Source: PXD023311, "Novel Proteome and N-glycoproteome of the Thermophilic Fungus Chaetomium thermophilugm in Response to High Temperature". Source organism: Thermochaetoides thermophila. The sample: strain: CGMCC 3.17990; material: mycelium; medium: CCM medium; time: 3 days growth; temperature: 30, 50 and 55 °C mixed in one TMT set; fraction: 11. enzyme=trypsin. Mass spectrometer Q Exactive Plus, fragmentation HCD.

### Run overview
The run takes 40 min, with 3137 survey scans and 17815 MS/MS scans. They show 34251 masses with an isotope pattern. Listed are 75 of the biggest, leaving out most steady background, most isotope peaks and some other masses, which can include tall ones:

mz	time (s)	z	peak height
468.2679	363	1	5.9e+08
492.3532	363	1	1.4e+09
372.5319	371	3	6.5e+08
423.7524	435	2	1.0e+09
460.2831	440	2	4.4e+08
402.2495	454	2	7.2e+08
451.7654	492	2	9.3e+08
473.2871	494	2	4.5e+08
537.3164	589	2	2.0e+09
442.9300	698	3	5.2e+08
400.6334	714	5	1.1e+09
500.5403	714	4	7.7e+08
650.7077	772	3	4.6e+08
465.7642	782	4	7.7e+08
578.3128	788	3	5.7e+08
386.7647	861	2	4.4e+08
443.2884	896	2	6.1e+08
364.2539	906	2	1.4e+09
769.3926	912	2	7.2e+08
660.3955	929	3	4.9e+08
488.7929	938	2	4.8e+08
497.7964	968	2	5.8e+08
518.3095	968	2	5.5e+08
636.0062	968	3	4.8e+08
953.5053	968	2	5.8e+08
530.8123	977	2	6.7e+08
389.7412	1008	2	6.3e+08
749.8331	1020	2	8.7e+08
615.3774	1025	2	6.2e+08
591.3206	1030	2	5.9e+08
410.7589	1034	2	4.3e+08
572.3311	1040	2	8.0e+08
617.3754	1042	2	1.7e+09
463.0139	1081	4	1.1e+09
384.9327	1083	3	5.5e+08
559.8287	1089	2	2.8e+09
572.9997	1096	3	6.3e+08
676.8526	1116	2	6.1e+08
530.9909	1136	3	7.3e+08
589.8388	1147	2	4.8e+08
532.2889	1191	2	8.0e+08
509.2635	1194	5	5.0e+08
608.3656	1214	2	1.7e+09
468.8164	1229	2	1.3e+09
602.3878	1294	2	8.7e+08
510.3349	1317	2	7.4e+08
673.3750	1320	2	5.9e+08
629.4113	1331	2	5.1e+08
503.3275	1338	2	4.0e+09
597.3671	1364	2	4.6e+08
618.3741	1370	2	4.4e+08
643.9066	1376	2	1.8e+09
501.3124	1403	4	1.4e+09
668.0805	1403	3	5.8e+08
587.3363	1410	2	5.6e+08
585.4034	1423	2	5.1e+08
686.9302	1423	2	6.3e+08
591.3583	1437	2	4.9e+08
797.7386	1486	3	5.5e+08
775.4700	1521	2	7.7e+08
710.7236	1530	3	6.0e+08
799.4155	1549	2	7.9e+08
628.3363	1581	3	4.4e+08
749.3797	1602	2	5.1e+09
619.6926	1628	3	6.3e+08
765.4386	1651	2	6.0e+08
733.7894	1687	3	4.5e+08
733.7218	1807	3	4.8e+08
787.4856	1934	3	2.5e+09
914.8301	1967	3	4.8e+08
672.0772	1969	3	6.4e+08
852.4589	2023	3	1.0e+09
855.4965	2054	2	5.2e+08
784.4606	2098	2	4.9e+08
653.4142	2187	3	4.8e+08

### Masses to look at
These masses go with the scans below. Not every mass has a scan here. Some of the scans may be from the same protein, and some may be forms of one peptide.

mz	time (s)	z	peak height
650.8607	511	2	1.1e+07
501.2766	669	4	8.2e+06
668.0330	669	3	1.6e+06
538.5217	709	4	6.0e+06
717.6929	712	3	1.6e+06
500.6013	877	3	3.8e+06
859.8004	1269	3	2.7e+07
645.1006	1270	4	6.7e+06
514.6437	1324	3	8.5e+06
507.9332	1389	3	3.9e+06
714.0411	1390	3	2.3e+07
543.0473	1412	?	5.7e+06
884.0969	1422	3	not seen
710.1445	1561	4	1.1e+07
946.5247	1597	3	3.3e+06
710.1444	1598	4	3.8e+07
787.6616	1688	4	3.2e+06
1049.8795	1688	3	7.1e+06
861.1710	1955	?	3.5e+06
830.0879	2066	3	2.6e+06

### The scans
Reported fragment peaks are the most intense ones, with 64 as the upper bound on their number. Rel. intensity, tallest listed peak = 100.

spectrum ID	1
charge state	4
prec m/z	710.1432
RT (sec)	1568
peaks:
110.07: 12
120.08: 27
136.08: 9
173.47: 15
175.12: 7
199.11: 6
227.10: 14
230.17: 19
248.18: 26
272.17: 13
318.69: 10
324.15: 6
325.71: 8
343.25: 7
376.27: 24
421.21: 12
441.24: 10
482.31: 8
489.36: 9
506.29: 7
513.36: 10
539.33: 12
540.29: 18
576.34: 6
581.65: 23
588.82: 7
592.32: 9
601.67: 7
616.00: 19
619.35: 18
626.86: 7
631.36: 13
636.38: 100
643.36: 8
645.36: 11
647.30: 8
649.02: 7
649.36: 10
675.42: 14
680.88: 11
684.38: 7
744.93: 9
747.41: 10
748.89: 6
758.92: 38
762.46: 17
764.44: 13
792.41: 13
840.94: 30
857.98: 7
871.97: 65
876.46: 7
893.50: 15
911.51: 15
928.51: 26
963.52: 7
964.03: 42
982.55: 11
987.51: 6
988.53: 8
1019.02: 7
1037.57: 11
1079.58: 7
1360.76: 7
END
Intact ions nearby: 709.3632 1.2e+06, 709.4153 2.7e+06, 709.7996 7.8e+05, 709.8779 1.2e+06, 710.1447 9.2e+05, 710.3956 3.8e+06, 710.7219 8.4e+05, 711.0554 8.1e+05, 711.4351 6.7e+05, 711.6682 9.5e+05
Top hit: (tmt)-LIGHAQN(deam)GREPLPELAFQPGPLPR
ID confidence: probable, 85%
Could also be: (tmt)-LIGHAQ(deam)NGREPLPELAFQPGPLPR, outside chance, 5%
The peaks do not settle the modification site.
From: Putative calcium ion binding protein (CTHT_0015240, G0S1Y0, Chaetomium thermophilum)
Peak identities for the first candidate:
110.07  Imm-H
120.08  Imm-F
175.12  y1
199.11  internal EP-CO
227.10  internal EP
230.17  tag ion
272.17  y2
318.69  y6++
325.71  b4++
343.25  b1
482.31  y4
506.29  b12+++
513.36  b3
539.33  y5
581.65  b14+++
619.35  b15+++
636.38  y6
747.41  y7-NH3
758.92  b12++
764.44  y7
871.97  b14++
911.51  y8
928.51  b15++
964.03  b16++
982.55  y9
1037.57  b17++

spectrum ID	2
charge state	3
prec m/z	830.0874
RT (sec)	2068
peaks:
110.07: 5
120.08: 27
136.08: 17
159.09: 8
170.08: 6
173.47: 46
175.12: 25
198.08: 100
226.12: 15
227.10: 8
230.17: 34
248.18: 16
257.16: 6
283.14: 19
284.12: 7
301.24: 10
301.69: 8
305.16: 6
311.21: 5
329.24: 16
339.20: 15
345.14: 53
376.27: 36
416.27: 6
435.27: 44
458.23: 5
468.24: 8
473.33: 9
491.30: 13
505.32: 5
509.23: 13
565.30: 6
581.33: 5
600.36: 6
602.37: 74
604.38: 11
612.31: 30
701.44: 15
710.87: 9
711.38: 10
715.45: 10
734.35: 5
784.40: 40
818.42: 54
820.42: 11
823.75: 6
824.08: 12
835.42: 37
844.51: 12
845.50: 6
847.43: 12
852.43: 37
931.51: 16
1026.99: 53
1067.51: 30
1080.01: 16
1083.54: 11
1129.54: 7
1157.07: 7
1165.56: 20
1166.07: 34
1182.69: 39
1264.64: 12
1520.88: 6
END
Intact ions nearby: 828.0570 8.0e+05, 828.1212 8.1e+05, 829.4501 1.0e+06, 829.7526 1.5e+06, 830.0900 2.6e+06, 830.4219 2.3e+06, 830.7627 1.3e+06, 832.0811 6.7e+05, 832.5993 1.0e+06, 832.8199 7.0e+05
Top hit: (tmt)-VSTWDIFADRPADFSDLFR as its M+1 isotope
ID confidence: secure, 99%
Could also be: n/a
From: Pre-mRNA-splicing factor (CTHT_0071530, G0SFN9, Chaetomium thermophilum)
Peak identities:
120.08  Imm-F
159.09  Imm-W
175.12  y1
230.17  tag ion
284.12  internal PAD
301.24  a1
305.16  y2-NH3
329.24  b1
416.27  b2
435.27  y3
612.31  y10++
710.87  b10++
711.38  b10++ iso1
784.40  y6
818.42  b5
823.75  parent-H2O+++
824.08  parent-NH3+++
835.42  y14++
852.43  b13++
931.51  b6
1026.99  b16++
1067.51  y9
1080.01  y18++
1083.54  b17++
1157.07  b18++
1264.64  b9

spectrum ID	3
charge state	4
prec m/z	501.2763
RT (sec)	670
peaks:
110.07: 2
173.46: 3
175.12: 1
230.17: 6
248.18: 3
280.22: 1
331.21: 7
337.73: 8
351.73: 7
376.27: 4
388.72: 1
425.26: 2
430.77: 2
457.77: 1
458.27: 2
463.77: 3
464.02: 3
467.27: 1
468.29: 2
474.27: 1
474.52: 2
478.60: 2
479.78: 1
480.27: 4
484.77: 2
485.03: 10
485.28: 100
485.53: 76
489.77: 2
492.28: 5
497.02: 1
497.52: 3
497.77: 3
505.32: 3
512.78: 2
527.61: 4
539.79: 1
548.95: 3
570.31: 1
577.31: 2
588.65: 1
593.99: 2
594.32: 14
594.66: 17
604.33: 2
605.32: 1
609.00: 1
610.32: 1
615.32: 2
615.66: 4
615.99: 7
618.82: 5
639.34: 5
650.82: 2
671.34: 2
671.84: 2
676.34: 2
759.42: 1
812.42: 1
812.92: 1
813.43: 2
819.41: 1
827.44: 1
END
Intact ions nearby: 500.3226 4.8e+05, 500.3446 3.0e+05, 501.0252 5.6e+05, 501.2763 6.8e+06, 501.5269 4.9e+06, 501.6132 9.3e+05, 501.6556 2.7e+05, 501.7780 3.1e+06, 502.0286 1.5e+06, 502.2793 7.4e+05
Top hit: (tmt)-K(tmt)DM(ox)EFTDREK(tmt)
ID confidence: probable, 90%
Could also be: n/a
From: coproporphyrinogen oxidase (CTHT_0005000, G0RY10, Chaetomium thermophilum)
Peak identities:
230.17  tag ion
331.21  y3++
351.73  b2++
376.27  y1
388.72  y4++
485.28  parent-CH4SO++++
485.53  parent-CH4SO++++ iso1
489.77  b4++
497.02  parent-NH3++++
505.32  y2
512.78  y6++
577.31  y7++
605.32  b6-NH3++
618.82  y8-CH4SO++
650.82  y8++
671.34  b7++
671.84  b7++ iso1
759.42  y4-NH3

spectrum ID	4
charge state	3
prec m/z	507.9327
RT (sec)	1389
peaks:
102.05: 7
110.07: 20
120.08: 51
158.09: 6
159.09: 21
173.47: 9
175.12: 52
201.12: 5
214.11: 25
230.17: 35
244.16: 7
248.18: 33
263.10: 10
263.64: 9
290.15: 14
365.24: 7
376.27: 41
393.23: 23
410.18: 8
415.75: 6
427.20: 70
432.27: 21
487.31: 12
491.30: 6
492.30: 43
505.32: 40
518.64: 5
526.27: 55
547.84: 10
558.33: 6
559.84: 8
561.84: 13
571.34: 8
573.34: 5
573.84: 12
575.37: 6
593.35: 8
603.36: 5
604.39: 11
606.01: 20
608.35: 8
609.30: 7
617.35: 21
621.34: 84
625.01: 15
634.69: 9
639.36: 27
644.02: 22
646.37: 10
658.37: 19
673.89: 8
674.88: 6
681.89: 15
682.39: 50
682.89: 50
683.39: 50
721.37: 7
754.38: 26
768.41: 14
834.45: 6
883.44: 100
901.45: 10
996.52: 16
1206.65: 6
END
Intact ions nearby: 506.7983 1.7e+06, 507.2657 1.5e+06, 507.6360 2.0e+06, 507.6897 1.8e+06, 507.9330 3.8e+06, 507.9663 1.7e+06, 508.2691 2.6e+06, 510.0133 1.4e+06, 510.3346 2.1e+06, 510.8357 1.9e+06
Top hit: (tmt)-YVEFN(deam)LVHDR
ID confidence: secure, 99%
Could also be: n/a
From: coproporphyrinogen oxidase (CTHT_0005000, G0RY10, Chaetomium thermophilum)
Peak identities:
102.05  Imm-E
110.07  Imm-H
120.08  Imm-F
158.09  y1-NH3
175.12  y1
214.11  y3++
230.17  tag ion
263.10  internal FN(deam)
263.64  y4++
290.15  y2
365.24  a1
393.23  b1
410.18  y3-NH3
427.20  y3
492.30  b2
526.27  y4
593.35  a3
621.34  b3
639.36  y5
754.38  y6
768.41  b4
883.44  b5
901.45  y7
996.52  b6

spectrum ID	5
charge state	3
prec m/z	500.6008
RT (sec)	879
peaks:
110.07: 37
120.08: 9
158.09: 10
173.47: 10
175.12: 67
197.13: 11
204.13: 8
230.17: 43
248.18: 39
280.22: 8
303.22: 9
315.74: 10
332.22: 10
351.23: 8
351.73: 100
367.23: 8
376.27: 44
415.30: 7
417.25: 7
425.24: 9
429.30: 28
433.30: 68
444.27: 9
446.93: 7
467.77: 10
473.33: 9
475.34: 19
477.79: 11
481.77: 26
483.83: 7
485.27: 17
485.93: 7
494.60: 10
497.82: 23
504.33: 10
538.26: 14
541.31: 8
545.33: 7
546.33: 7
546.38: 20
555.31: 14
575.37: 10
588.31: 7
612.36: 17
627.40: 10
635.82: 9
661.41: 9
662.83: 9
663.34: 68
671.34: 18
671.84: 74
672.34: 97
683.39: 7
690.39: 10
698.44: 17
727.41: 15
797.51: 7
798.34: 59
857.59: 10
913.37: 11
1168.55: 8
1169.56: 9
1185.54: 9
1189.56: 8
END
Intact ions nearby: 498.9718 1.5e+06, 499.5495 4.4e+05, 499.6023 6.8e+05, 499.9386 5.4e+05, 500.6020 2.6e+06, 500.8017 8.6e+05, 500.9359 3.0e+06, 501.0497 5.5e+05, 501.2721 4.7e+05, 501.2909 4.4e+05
Top hit: (tmt)-K(tmt)DMEFTDR
ID confidence: secure, 99%
Could also be: n/a
From: coproporphyrinogen oxidase (CTHT_0005000, G0RY10, Chaetomium thermophilum)
Peak identities:
120.08  Imm-F
158.09  y1-NH3
175.12  y1
230.17  tag ion
351.73  b2++
417.25  b3++
481.77  b4++
494.60  parent-H2O+++
538.26  y4
555.31  b5++
663.34  b7++
798.34  y6
913.37  y7

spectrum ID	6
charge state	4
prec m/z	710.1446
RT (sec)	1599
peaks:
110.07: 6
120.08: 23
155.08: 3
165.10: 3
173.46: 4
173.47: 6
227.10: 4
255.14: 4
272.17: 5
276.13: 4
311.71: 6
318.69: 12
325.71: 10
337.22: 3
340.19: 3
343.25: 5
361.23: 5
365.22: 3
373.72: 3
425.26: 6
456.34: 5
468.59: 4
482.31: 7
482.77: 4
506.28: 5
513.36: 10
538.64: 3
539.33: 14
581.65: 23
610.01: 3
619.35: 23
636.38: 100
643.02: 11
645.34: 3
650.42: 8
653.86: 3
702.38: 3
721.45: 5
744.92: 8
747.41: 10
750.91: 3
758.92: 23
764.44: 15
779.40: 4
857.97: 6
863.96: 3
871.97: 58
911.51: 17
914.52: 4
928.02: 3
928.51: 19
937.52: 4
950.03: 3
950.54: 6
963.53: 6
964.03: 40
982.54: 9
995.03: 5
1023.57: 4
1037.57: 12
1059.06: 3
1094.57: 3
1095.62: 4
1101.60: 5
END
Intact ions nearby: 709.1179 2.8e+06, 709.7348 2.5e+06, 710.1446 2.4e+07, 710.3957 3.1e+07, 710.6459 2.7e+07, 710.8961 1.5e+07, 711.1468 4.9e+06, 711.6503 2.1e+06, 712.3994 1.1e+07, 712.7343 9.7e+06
Same precursor as scan 1. Shared peaks include that scan's y2, y4, y5, y6, y6++, y7, y8 and y9.
Top hit: (tmt)-LIGHAQN(deam)GREPLPELAFQPGPLPR
ID confidence: secure, 99%
Could also be: n/a
From: Putative calcium ion binding protein (CTHT_0015240, G0S1Y0, Chaetomium thermophilum)
Peak identities:
110.07  Imm-H
120.08  Imm-F
155.08  internal PG
227.10  internal EP
255.14  y2-NH3
272.17  y2
276.13  internal FQ
318.69  y6++
325.71  b4++
340.19  internal EPL
343.25  b1
361.23  b5++
365.22  internal PGPL
425.26  b6++
456.34  b2
468.59  b11+++
482.31  y4
482.77  b7++
506.28  b12+++
513.36  b3
538.64  b13+++
539.33  y5
581.65  b14+++
619.35  b15+++
636.38  y6
643.02  b16+++
645.34  b10-NH3++
650.42  b4
653.86  b10++
702.38  b11++
721.45  b5
747.41  y7-NH3
758.92  b12++
764.44  y7
871.97  b14++
911.51  y8
928.51  b15++
937.52  y17++
964.03  b16++
982.54  y9
995.03  y18++
1037.57  b17++
1059.06  y19++
1094.57  y20++
1095.62  y10
1101.60  b18++

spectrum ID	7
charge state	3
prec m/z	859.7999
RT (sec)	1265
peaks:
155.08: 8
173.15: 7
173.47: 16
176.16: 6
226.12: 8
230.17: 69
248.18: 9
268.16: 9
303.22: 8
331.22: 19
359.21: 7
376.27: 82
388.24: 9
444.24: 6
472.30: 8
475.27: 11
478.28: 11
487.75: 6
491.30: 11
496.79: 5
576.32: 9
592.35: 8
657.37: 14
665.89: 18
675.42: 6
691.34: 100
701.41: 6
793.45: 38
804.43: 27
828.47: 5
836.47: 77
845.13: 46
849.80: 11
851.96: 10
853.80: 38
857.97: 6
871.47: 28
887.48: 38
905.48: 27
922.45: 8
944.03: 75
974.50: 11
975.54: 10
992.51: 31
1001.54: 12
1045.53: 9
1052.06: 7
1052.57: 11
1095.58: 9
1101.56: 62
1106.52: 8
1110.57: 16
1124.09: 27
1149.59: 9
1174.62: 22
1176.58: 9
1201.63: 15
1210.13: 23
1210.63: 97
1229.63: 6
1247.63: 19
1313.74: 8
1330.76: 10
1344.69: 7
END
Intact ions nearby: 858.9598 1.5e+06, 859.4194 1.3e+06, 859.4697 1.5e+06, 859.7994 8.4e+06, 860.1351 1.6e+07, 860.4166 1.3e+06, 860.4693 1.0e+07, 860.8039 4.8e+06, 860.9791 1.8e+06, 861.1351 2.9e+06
Top hit: (tmt)-TGSTDITSPSAPQLRPFTDK(tmt)
ID confidence: secure, 99%
Could also be: n/a
From: Putative calcium ion binding protein (CTHT_0015240, G0S1Y0, Chaetomium thermophilum)
Peak identities:
226.12  internal PQ
230.17  tag ion
303.22  a1
331.22  b1
376.27  y1
388.24  b2
475.27  b3
491.30  y2
496.79  y6++
576.32  b4
592.35  y3
657.37  y9-NH3++
665.89  y9++
691.34  b5
701.41  y10++
793.45  y12++
804.43  b6
836.47  y5
853.80  parent-H2O+++
871.47  b15++
887.48  y14++
905.48  b7
944.03  y15++
974.50  b8-H2O
975.54  y6-NH3
992.51  b8
1001.54  y16++
1052.06  y17++
1052.57  y17++ iso1
1095.58  y18++
1101.56  b19++
1124.09  y19++
1176.58  b10
1229.63  b11-H2O
1247.63  b11
1313.74  y9-NH3
1330.76  y9
1344.69  b12

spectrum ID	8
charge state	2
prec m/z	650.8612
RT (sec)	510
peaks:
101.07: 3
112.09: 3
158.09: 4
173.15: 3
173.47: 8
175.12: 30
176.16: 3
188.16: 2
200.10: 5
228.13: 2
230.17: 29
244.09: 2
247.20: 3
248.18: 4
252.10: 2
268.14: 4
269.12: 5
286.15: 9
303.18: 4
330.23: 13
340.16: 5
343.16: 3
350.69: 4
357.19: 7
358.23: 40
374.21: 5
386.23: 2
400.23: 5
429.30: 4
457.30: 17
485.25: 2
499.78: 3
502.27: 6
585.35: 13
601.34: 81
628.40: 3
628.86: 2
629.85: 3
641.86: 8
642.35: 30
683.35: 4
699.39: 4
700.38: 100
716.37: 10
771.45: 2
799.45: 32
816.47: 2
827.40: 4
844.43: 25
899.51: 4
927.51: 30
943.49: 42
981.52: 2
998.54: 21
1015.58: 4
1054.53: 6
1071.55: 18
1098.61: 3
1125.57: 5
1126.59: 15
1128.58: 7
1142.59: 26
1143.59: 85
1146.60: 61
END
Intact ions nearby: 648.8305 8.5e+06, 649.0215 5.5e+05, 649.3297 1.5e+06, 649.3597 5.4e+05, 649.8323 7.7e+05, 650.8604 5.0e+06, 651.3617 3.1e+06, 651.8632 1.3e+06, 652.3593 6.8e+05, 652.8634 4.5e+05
Top hit: (tmt)-QVQDVQAQR
ID confidence: secure, 99%
Could also be: n/a
From: Putative calcium ion binding protein (CTHT_0015240, G0S1Y0, Chaetomium thermophilum)
Peak identities:
101.07  Imm-Q
112.09  Imm-R-NH3
158.09  y1-NH3
175.12  y1
200.10  internal QA
228.13  internal VQ
230.17  tag ion
244.09  internal QD
286.15  y2-NH3
303.18  y2
330.23  a1
343.16  internal VQD
357.19  y3-NH3
358.23  b1
374.21  y3
429.30  a2
457.30  b2
485.25  y4-NH3
502.27  y4
585.35  b3
601.34  y5
641.86  parent-H2O++
642.35  parent-NH3++
683.35  b4-NH3
700.38  b4
716.37  y6
771.45  a5
799.45  b5
827.40  y7-NH3
844.43  y7
899.51  a6
927.51  b6
943.49  y8
981.52  b7-NH3
998.54  b7
1098.61  a8
1126.59  b8

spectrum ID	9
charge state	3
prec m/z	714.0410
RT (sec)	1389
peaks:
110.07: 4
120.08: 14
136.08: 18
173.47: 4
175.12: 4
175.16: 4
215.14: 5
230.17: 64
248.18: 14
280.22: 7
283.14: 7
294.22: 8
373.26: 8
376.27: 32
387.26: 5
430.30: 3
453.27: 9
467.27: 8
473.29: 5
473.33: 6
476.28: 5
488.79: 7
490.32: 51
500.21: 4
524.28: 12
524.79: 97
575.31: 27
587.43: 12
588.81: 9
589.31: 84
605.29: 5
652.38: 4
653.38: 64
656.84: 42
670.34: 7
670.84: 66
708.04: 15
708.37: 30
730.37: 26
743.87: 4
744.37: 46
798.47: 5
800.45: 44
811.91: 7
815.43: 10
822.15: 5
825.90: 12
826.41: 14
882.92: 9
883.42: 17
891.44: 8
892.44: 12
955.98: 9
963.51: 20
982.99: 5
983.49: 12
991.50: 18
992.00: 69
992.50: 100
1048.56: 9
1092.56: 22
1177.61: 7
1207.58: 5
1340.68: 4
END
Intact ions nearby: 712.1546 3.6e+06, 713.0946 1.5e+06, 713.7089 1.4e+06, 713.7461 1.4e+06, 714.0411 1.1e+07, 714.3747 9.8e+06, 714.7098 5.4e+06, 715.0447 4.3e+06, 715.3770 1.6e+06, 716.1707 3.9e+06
Top hit: (tmt)-K(tmt)WC(cam)DEYFYNK(tmt)
ID confidence: secure, 99%
Could also be: n/a
From: coproporphyrinogen oxidase (CTHT_0005000, G0RY10, Chaetomium thermophilum)
Peak identities:
120.08  Imm-F
136.08  Imm-Y
230.17  tag ion
294.22  b1++
376.27  y1
387.26  b2++
467.27  b3++
473.29  y2-NH3
490.32  y2
524.79  b4++
587.43  b1
589.31  b5++
653.38  y3
670.84  b6++
708.04  parent-H2O+++
708.37  parent-NH3+++
744.37  b7++
800.45  y4
825.90  b8++
826.41  b8++ iso1
882.92  b9++
883.42  b9++ iso1
963.51  y5
1048.56  b4
1092.56  y6
1177.61  b5
1207.58  y7
1340.68  b6

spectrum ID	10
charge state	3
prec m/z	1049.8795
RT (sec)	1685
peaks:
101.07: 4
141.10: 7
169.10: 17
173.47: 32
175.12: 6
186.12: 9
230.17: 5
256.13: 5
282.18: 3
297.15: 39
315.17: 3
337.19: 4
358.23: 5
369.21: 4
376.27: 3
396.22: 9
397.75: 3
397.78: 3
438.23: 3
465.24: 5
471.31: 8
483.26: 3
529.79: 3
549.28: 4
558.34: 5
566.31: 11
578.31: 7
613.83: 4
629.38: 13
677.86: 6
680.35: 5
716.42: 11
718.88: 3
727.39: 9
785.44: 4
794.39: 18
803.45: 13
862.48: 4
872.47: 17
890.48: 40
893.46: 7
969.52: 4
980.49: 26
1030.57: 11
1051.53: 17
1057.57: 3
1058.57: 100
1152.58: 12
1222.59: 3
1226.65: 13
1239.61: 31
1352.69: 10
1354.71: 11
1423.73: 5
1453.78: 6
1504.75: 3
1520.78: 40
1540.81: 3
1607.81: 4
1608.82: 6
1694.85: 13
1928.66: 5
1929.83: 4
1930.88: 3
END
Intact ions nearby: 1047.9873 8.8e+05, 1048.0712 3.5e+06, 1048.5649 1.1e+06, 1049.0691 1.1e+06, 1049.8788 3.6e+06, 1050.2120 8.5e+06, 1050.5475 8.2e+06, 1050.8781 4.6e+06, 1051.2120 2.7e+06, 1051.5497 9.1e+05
Top hit: (tmt)-QISASSSPAPAQVSSPALSTASVNNPFFR
ID confidence: secure, 99%
Could also be: n/a
From: Putative calcium ion binding protein (CTHT_0015240, G0S1Y0, Chaetomium thermophilum)
Peak identities:
101.07  Imm-Q
141.10  internal PA-CO
169.10  internal PA
175.12  y1
230.17  tag ion
256.13  internal SPA
282.18  internal PAL
297.15  internal PAQ
315.17  internal QVS
337.19  internal PAPA
358.23  b1
369.21  internal SPAL
396.22  internal PAQV
465.24  internal PAPAQ
471.31  b2
483.26  internal PAQVS
549.28  y4-NH3
558.34  b3
566.31  y4
629.38  b4
680.35  y5
716.42  b5
785.44  b6-H2O
794.39  y6
803.45  b6
862.48  a7
872.47  b7-H2O
890.48  b7
893.46  y7
969.52  b8-H2O
980.49  y8
1030.57  a9
1051.53  y9
1058.57  b9
1152.58  y10
1222.59  y11-NH3
1226.65  b11
1239.61  y11
1352.69  y12
1354.71  b12
1423.73  y13
1453.78  b13
1520.78  y14
1540.81  b14
1607.81  y15
1608.82  y15 iso1
1694.85  y16

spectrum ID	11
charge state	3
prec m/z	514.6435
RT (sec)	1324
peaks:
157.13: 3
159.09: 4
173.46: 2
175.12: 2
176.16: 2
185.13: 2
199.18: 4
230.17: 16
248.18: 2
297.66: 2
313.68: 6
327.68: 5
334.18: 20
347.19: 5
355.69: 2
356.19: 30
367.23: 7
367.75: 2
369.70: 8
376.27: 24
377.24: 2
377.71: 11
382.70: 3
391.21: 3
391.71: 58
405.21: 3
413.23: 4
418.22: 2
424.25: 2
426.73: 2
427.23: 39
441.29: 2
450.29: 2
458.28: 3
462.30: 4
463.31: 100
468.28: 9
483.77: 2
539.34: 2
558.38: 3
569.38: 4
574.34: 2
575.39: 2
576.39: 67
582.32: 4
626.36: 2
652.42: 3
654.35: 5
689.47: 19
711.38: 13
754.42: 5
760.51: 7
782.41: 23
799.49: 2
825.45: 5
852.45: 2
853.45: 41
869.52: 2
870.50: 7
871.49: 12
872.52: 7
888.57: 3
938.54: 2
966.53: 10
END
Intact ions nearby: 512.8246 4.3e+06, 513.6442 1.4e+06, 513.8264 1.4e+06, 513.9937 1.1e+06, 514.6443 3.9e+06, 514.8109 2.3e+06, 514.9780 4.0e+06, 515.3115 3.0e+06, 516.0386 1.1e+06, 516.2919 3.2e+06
Top hit: (tmt)-HTWGAALLSK(tmt)
ID confidence: secure, 99%
Could also be: n/a
From: Calcofluor white hypersensitive protein (CTHT_0020100, G0S388, Chaetomium thermophilum)
Peak identities:
157.13  internal AL-CO
159.09  Imm-W
185.13  internal AL
230.17  tag ion
327.68  b3++
347.19  b4-H2O++
356.19  b4++
367.23  b1
376.27  y1
382.70  b5-H2O++
391.71  b5++
418.22  b6-H2O++
427.23  b6++
463.31  y2
468.28  b2
483.77  b7++
558.38  y3-H2O
576.39  y3
626.36  a3
654.35  b3
689.47  y4
711.38  b4
754.42  a5
760.51  y5
782.41  b5
825.45  a6
853.45  b6
888.57  y7
938.54  a7
966.53  b7

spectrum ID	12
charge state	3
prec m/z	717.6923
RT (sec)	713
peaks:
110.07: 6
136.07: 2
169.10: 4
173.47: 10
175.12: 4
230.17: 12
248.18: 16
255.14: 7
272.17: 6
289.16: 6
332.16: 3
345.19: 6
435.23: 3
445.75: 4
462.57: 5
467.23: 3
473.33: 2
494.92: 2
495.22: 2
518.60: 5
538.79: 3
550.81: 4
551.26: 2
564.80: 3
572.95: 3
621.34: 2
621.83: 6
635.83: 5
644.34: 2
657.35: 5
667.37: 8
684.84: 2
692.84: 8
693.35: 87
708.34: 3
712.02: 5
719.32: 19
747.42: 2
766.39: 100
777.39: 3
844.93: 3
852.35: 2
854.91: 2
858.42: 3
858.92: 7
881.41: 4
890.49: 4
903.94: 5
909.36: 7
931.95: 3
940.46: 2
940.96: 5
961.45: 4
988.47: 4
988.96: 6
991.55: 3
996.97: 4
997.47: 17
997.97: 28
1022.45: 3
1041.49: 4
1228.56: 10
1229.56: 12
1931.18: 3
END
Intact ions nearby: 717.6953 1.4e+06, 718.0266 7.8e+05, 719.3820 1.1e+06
Top hit: (tmt)-DVC(cam)DK(tmt)H(cam)DPAYYPR
ID confidence: probable, 90%
Could also be: n/a
From: coproporphyrinogen oxidase (CTHT_0005000, G0RY10, Chaetomium thermophilum)
Peak identities:
110.07  Imm-H
136.07  Imm-Y
169.10  internal PA
175.12  y1
230.17  tag ion
255.14  y2-NH3
272.17  y2
332.16  internal PAY
345.19  b1
435.23  y3
495.22  internal PAYY
538.79  b5++
635.83  b6++
667.37  internal DK(tmt)H(cam)
684.84  b7-NH3++
693.35  b7++
712.02  parent-NH3+++
719.32  b4
766.39  y6
777.39  b9++
858.92  b10++
881.41  y7
903.94  y12++
940.46  b11++
940.96  b11++ iso1

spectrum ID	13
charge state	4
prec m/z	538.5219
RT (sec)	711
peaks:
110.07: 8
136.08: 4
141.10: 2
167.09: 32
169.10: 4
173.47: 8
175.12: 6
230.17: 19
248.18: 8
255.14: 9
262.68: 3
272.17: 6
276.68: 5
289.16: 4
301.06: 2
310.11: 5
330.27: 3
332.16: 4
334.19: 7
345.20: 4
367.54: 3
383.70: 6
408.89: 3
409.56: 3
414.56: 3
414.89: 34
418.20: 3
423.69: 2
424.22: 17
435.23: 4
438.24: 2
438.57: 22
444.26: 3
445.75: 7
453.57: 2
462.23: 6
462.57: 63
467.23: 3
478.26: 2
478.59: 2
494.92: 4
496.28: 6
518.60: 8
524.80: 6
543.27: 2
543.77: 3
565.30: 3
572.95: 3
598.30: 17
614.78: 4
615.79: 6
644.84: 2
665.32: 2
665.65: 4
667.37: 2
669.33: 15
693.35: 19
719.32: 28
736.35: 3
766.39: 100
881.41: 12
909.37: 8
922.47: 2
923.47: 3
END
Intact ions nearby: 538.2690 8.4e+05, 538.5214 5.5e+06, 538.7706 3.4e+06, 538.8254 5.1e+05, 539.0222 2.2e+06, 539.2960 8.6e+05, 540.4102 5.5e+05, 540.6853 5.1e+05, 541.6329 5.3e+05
Same neutral mass as scan 12, at another charge and at about the same time. Recurring here: scan 12's b1, b4, b7++, y1, y2, y3, y6 and y7.
Top hit: (tmt)-DVC(cam)DK(tmt)H(cam)DPAYYPR
ID confidence: probable, 90%
Could also be: n/a
From: coproporphyrinogen oxidase (CTHT_0005000, G0RY10, Chaetomium thermophilum)
Peak identities:
110.07  Imm-H
136.08  Imm-Y
141.10  internal PA-CO
169.10  internal PA
175.12  y1
230.17  tag ion
255.14  y2-NH3
272.17  y2
310.11  internal H(cam)D
332.16  internal PAY
345.20  b1
383.70  y6++
418.20  y3-NH3
424.22  b6+++
435.23  y3
444.26  b2
462.57  b7+++
478.26  y9+++
478.59  y9+++ iso1
494.92  b8+++
518.60  b9+++
572.95  b10+++
598.30  y4
667.37  internal DK(tmt)H(cam)
669.33  y5
693.35  b7++
719.32  b4
766.39  y6
881.41  y7

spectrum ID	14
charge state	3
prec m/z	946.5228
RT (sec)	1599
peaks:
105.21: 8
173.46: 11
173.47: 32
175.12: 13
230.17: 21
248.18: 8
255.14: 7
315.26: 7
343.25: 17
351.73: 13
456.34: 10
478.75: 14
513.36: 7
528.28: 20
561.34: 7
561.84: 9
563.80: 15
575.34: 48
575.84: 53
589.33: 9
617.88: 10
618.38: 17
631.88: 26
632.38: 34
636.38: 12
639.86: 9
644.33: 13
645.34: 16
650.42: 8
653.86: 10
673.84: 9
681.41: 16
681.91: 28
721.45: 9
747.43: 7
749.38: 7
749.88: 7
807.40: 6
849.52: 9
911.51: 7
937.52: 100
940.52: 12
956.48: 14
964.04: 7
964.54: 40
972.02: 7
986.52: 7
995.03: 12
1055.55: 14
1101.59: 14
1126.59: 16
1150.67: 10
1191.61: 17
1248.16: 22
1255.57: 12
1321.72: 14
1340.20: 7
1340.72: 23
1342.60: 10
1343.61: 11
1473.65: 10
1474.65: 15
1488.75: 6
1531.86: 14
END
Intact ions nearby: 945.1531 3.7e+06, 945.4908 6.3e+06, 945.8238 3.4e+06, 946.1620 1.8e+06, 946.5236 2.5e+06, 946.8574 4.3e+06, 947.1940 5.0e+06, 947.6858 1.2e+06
The same neutral mass as scan 6, at another charge and at about the same time. The peaks in common include scan 6's b5, b10++, b16++, b18++, y6, y8, y17++ and y18++.
Top hit: (tmt)-LIGHAQN(deam)GREPLPELAFQPGPLPR
ID confidence: secure, 99%
Could also be: n/a
From: Putative calcium ion binding protein (CTHT_0015240, G0S1Y0, Chaetomium thermophilum)
Peak identities:
175.12  y1
230.17  tag ion
255.14  y2-NH3
315.26  a1
343.25  b1
456.34  b2
513.36  b3
589.33  b9++
636.38  y6
645.34  b10-NH3++
650.42  b4
653.86  b10++
721.45  b5
849.52  b6
911.51  y8
937.52  y17++
940.52  parent-H2O+++
964.04  b16++
964.54  b7
986.52  y18-NH3++
995.03  y18++
1101.59  b18++
1191.61  y22++
1248.16  y23++
1321.72  y12
1531.86  y14

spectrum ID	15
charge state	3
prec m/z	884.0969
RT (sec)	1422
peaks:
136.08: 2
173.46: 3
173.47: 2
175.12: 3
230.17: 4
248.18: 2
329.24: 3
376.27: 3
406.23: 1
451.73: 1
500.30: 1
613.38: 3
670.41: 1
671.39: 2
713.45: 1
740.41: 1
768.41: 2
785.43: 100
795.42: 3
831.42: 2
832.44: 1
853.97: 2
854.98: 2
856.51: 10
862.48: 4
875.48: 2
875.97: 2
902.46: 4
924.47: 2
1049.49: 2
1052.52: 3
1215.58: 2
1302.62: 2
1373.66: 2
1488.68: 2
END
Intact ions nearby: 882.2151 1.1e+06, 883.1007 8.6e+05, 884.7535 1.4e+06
Top hit: (tmt)-LQAEC(cam)AM(ox)IDASYQELQNQHR
ID confidence: probable, 90%
Could also be: n/a
From: Putative calcium ion binding protein (CTHT_0015240, G0S1Y0, Chaetomium thermophilum)
Peak identities:
136.08  Imm-Y
175.12  y1
230.17  tag ion
671.39  b4
795.42  y6
831.42  b5
902.46  b6
924.47  y7
1049.49  b7
1052.52  y8
1215.58  y9
1302.62  y10
1373.66  y11
1488.68  y12

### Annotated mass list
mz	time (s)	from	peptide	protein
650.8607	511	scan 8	(tmt)-QVQDVQAQR	Putative calcium ion binding protein (G0S1Y0)
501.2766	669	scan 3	(tmt)-K(tmt)DM(ox)EFTDREK(tmt)	coproporphyrinogen oxidase (G0RY10)
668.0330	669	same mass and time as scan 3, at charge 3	(tmt)-K(tmt)DM(ox)EFTDREK(tmt)	coproporphyrinogen oxidase (G0RY10)
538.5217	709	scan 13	(tmt)-DVC(cam)DK(tmt)H(cam)DPAYYPR	coproporphyrinogen oxidase (G0RY10)
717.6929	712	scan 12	(tmt)-DVC(cam)DK(tmt)H(cam)DPAYYPR	coproporphyrinogen oxidase (G0RY10)
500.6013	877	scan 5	(tmt)-K(tmt)DMEFTDR	coproporphyrinogen oxidase (G0RY10)
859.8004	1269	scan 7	(tmt)-TGSTDITSPSAPQLRPFTDK(tmt)	Putative calcium ion binding protein (G0S1Y0)
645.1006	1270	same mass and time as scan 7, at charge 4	(tmt)-TGSTDITSPSAPQLRPFTDK(tmt)	Putative calcium ion binding protein (G0S1Y0)
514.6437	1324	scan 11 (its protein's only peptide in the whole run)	(tmt)-HTWGAALLSK(tmt)	Calcofluor white hypersensitive protein (G0S388) (rests on one peptide)
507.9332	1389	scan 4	(tmt)-YVEFN(deam)LVHDR	coproporphyrinogen oxidase (G0RY10)
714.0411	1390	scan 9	(tmt)-K(tmt)WC(cam)DEYFYNK(tmt)	coproporphyrinogen oxidase (G0RY10)
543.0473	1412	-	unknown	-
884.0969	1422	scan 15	(tmt)-LQAEC(cam)AM(ox)IDASYQELQNQHR	Putative calcium ion binding protein (G0S1Y0)
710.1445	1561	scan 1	(tmt)-LIGHAQN(deam)GREPLPELAFQPGPLPR (site uncertain)	Putative calcium ion binding protein (G0S1Y0)
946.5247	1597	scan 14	(tmt)-LIGHAQN(deam)GREPLPELAFQPGPLPR	Putative calcium ion binding protein (G0S1Y0)
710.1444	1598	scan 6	(tmt)-LIGHAQN(deam)GREPLPELAFQPGPLPR	Putative calcium ion binding protein (G0S1Y0)
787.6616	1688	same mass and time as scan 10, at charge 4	(tmt)-QISASSSPAPAQVSSPALSTASVNNPFFR	Putative calcium ion binding protein (G0S1Y0)
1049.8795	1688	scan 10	(tmt)-QISASSSPAPAQVSSPALSTASVNNPFFR	Putative calcium ion binding protein (G0S1Y0)
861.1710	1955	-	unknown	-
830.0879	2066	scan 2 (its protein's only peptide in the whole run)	(tmt)-VSTWDIFADRPADFSDLFR as its M+1 isotope	Pre-mRNA-splicing factor (G0SFN9) (rests on one peptide)

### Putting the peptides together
- Scans 1, 6, 7, 8, 10, 14 and 15: 5 peptides of Putative calcium ion binding protein (CTHT_0015240, G0S1Y0, Chaetomium thermophilum). These scans cover residues 83-106, 536-544, 596-615, 697-725 and 727-746 of its 1274 residues.
- Scans 3, 4, 5, 9, 12 and 13: 5 peptides of coproporphyrinogen oxidase (CTHT_0005000, G0RY10, Chaetomium thermophilum). These scans cover residues 184-196, 199-208, 257-266 and 276-285 of its 337 residues.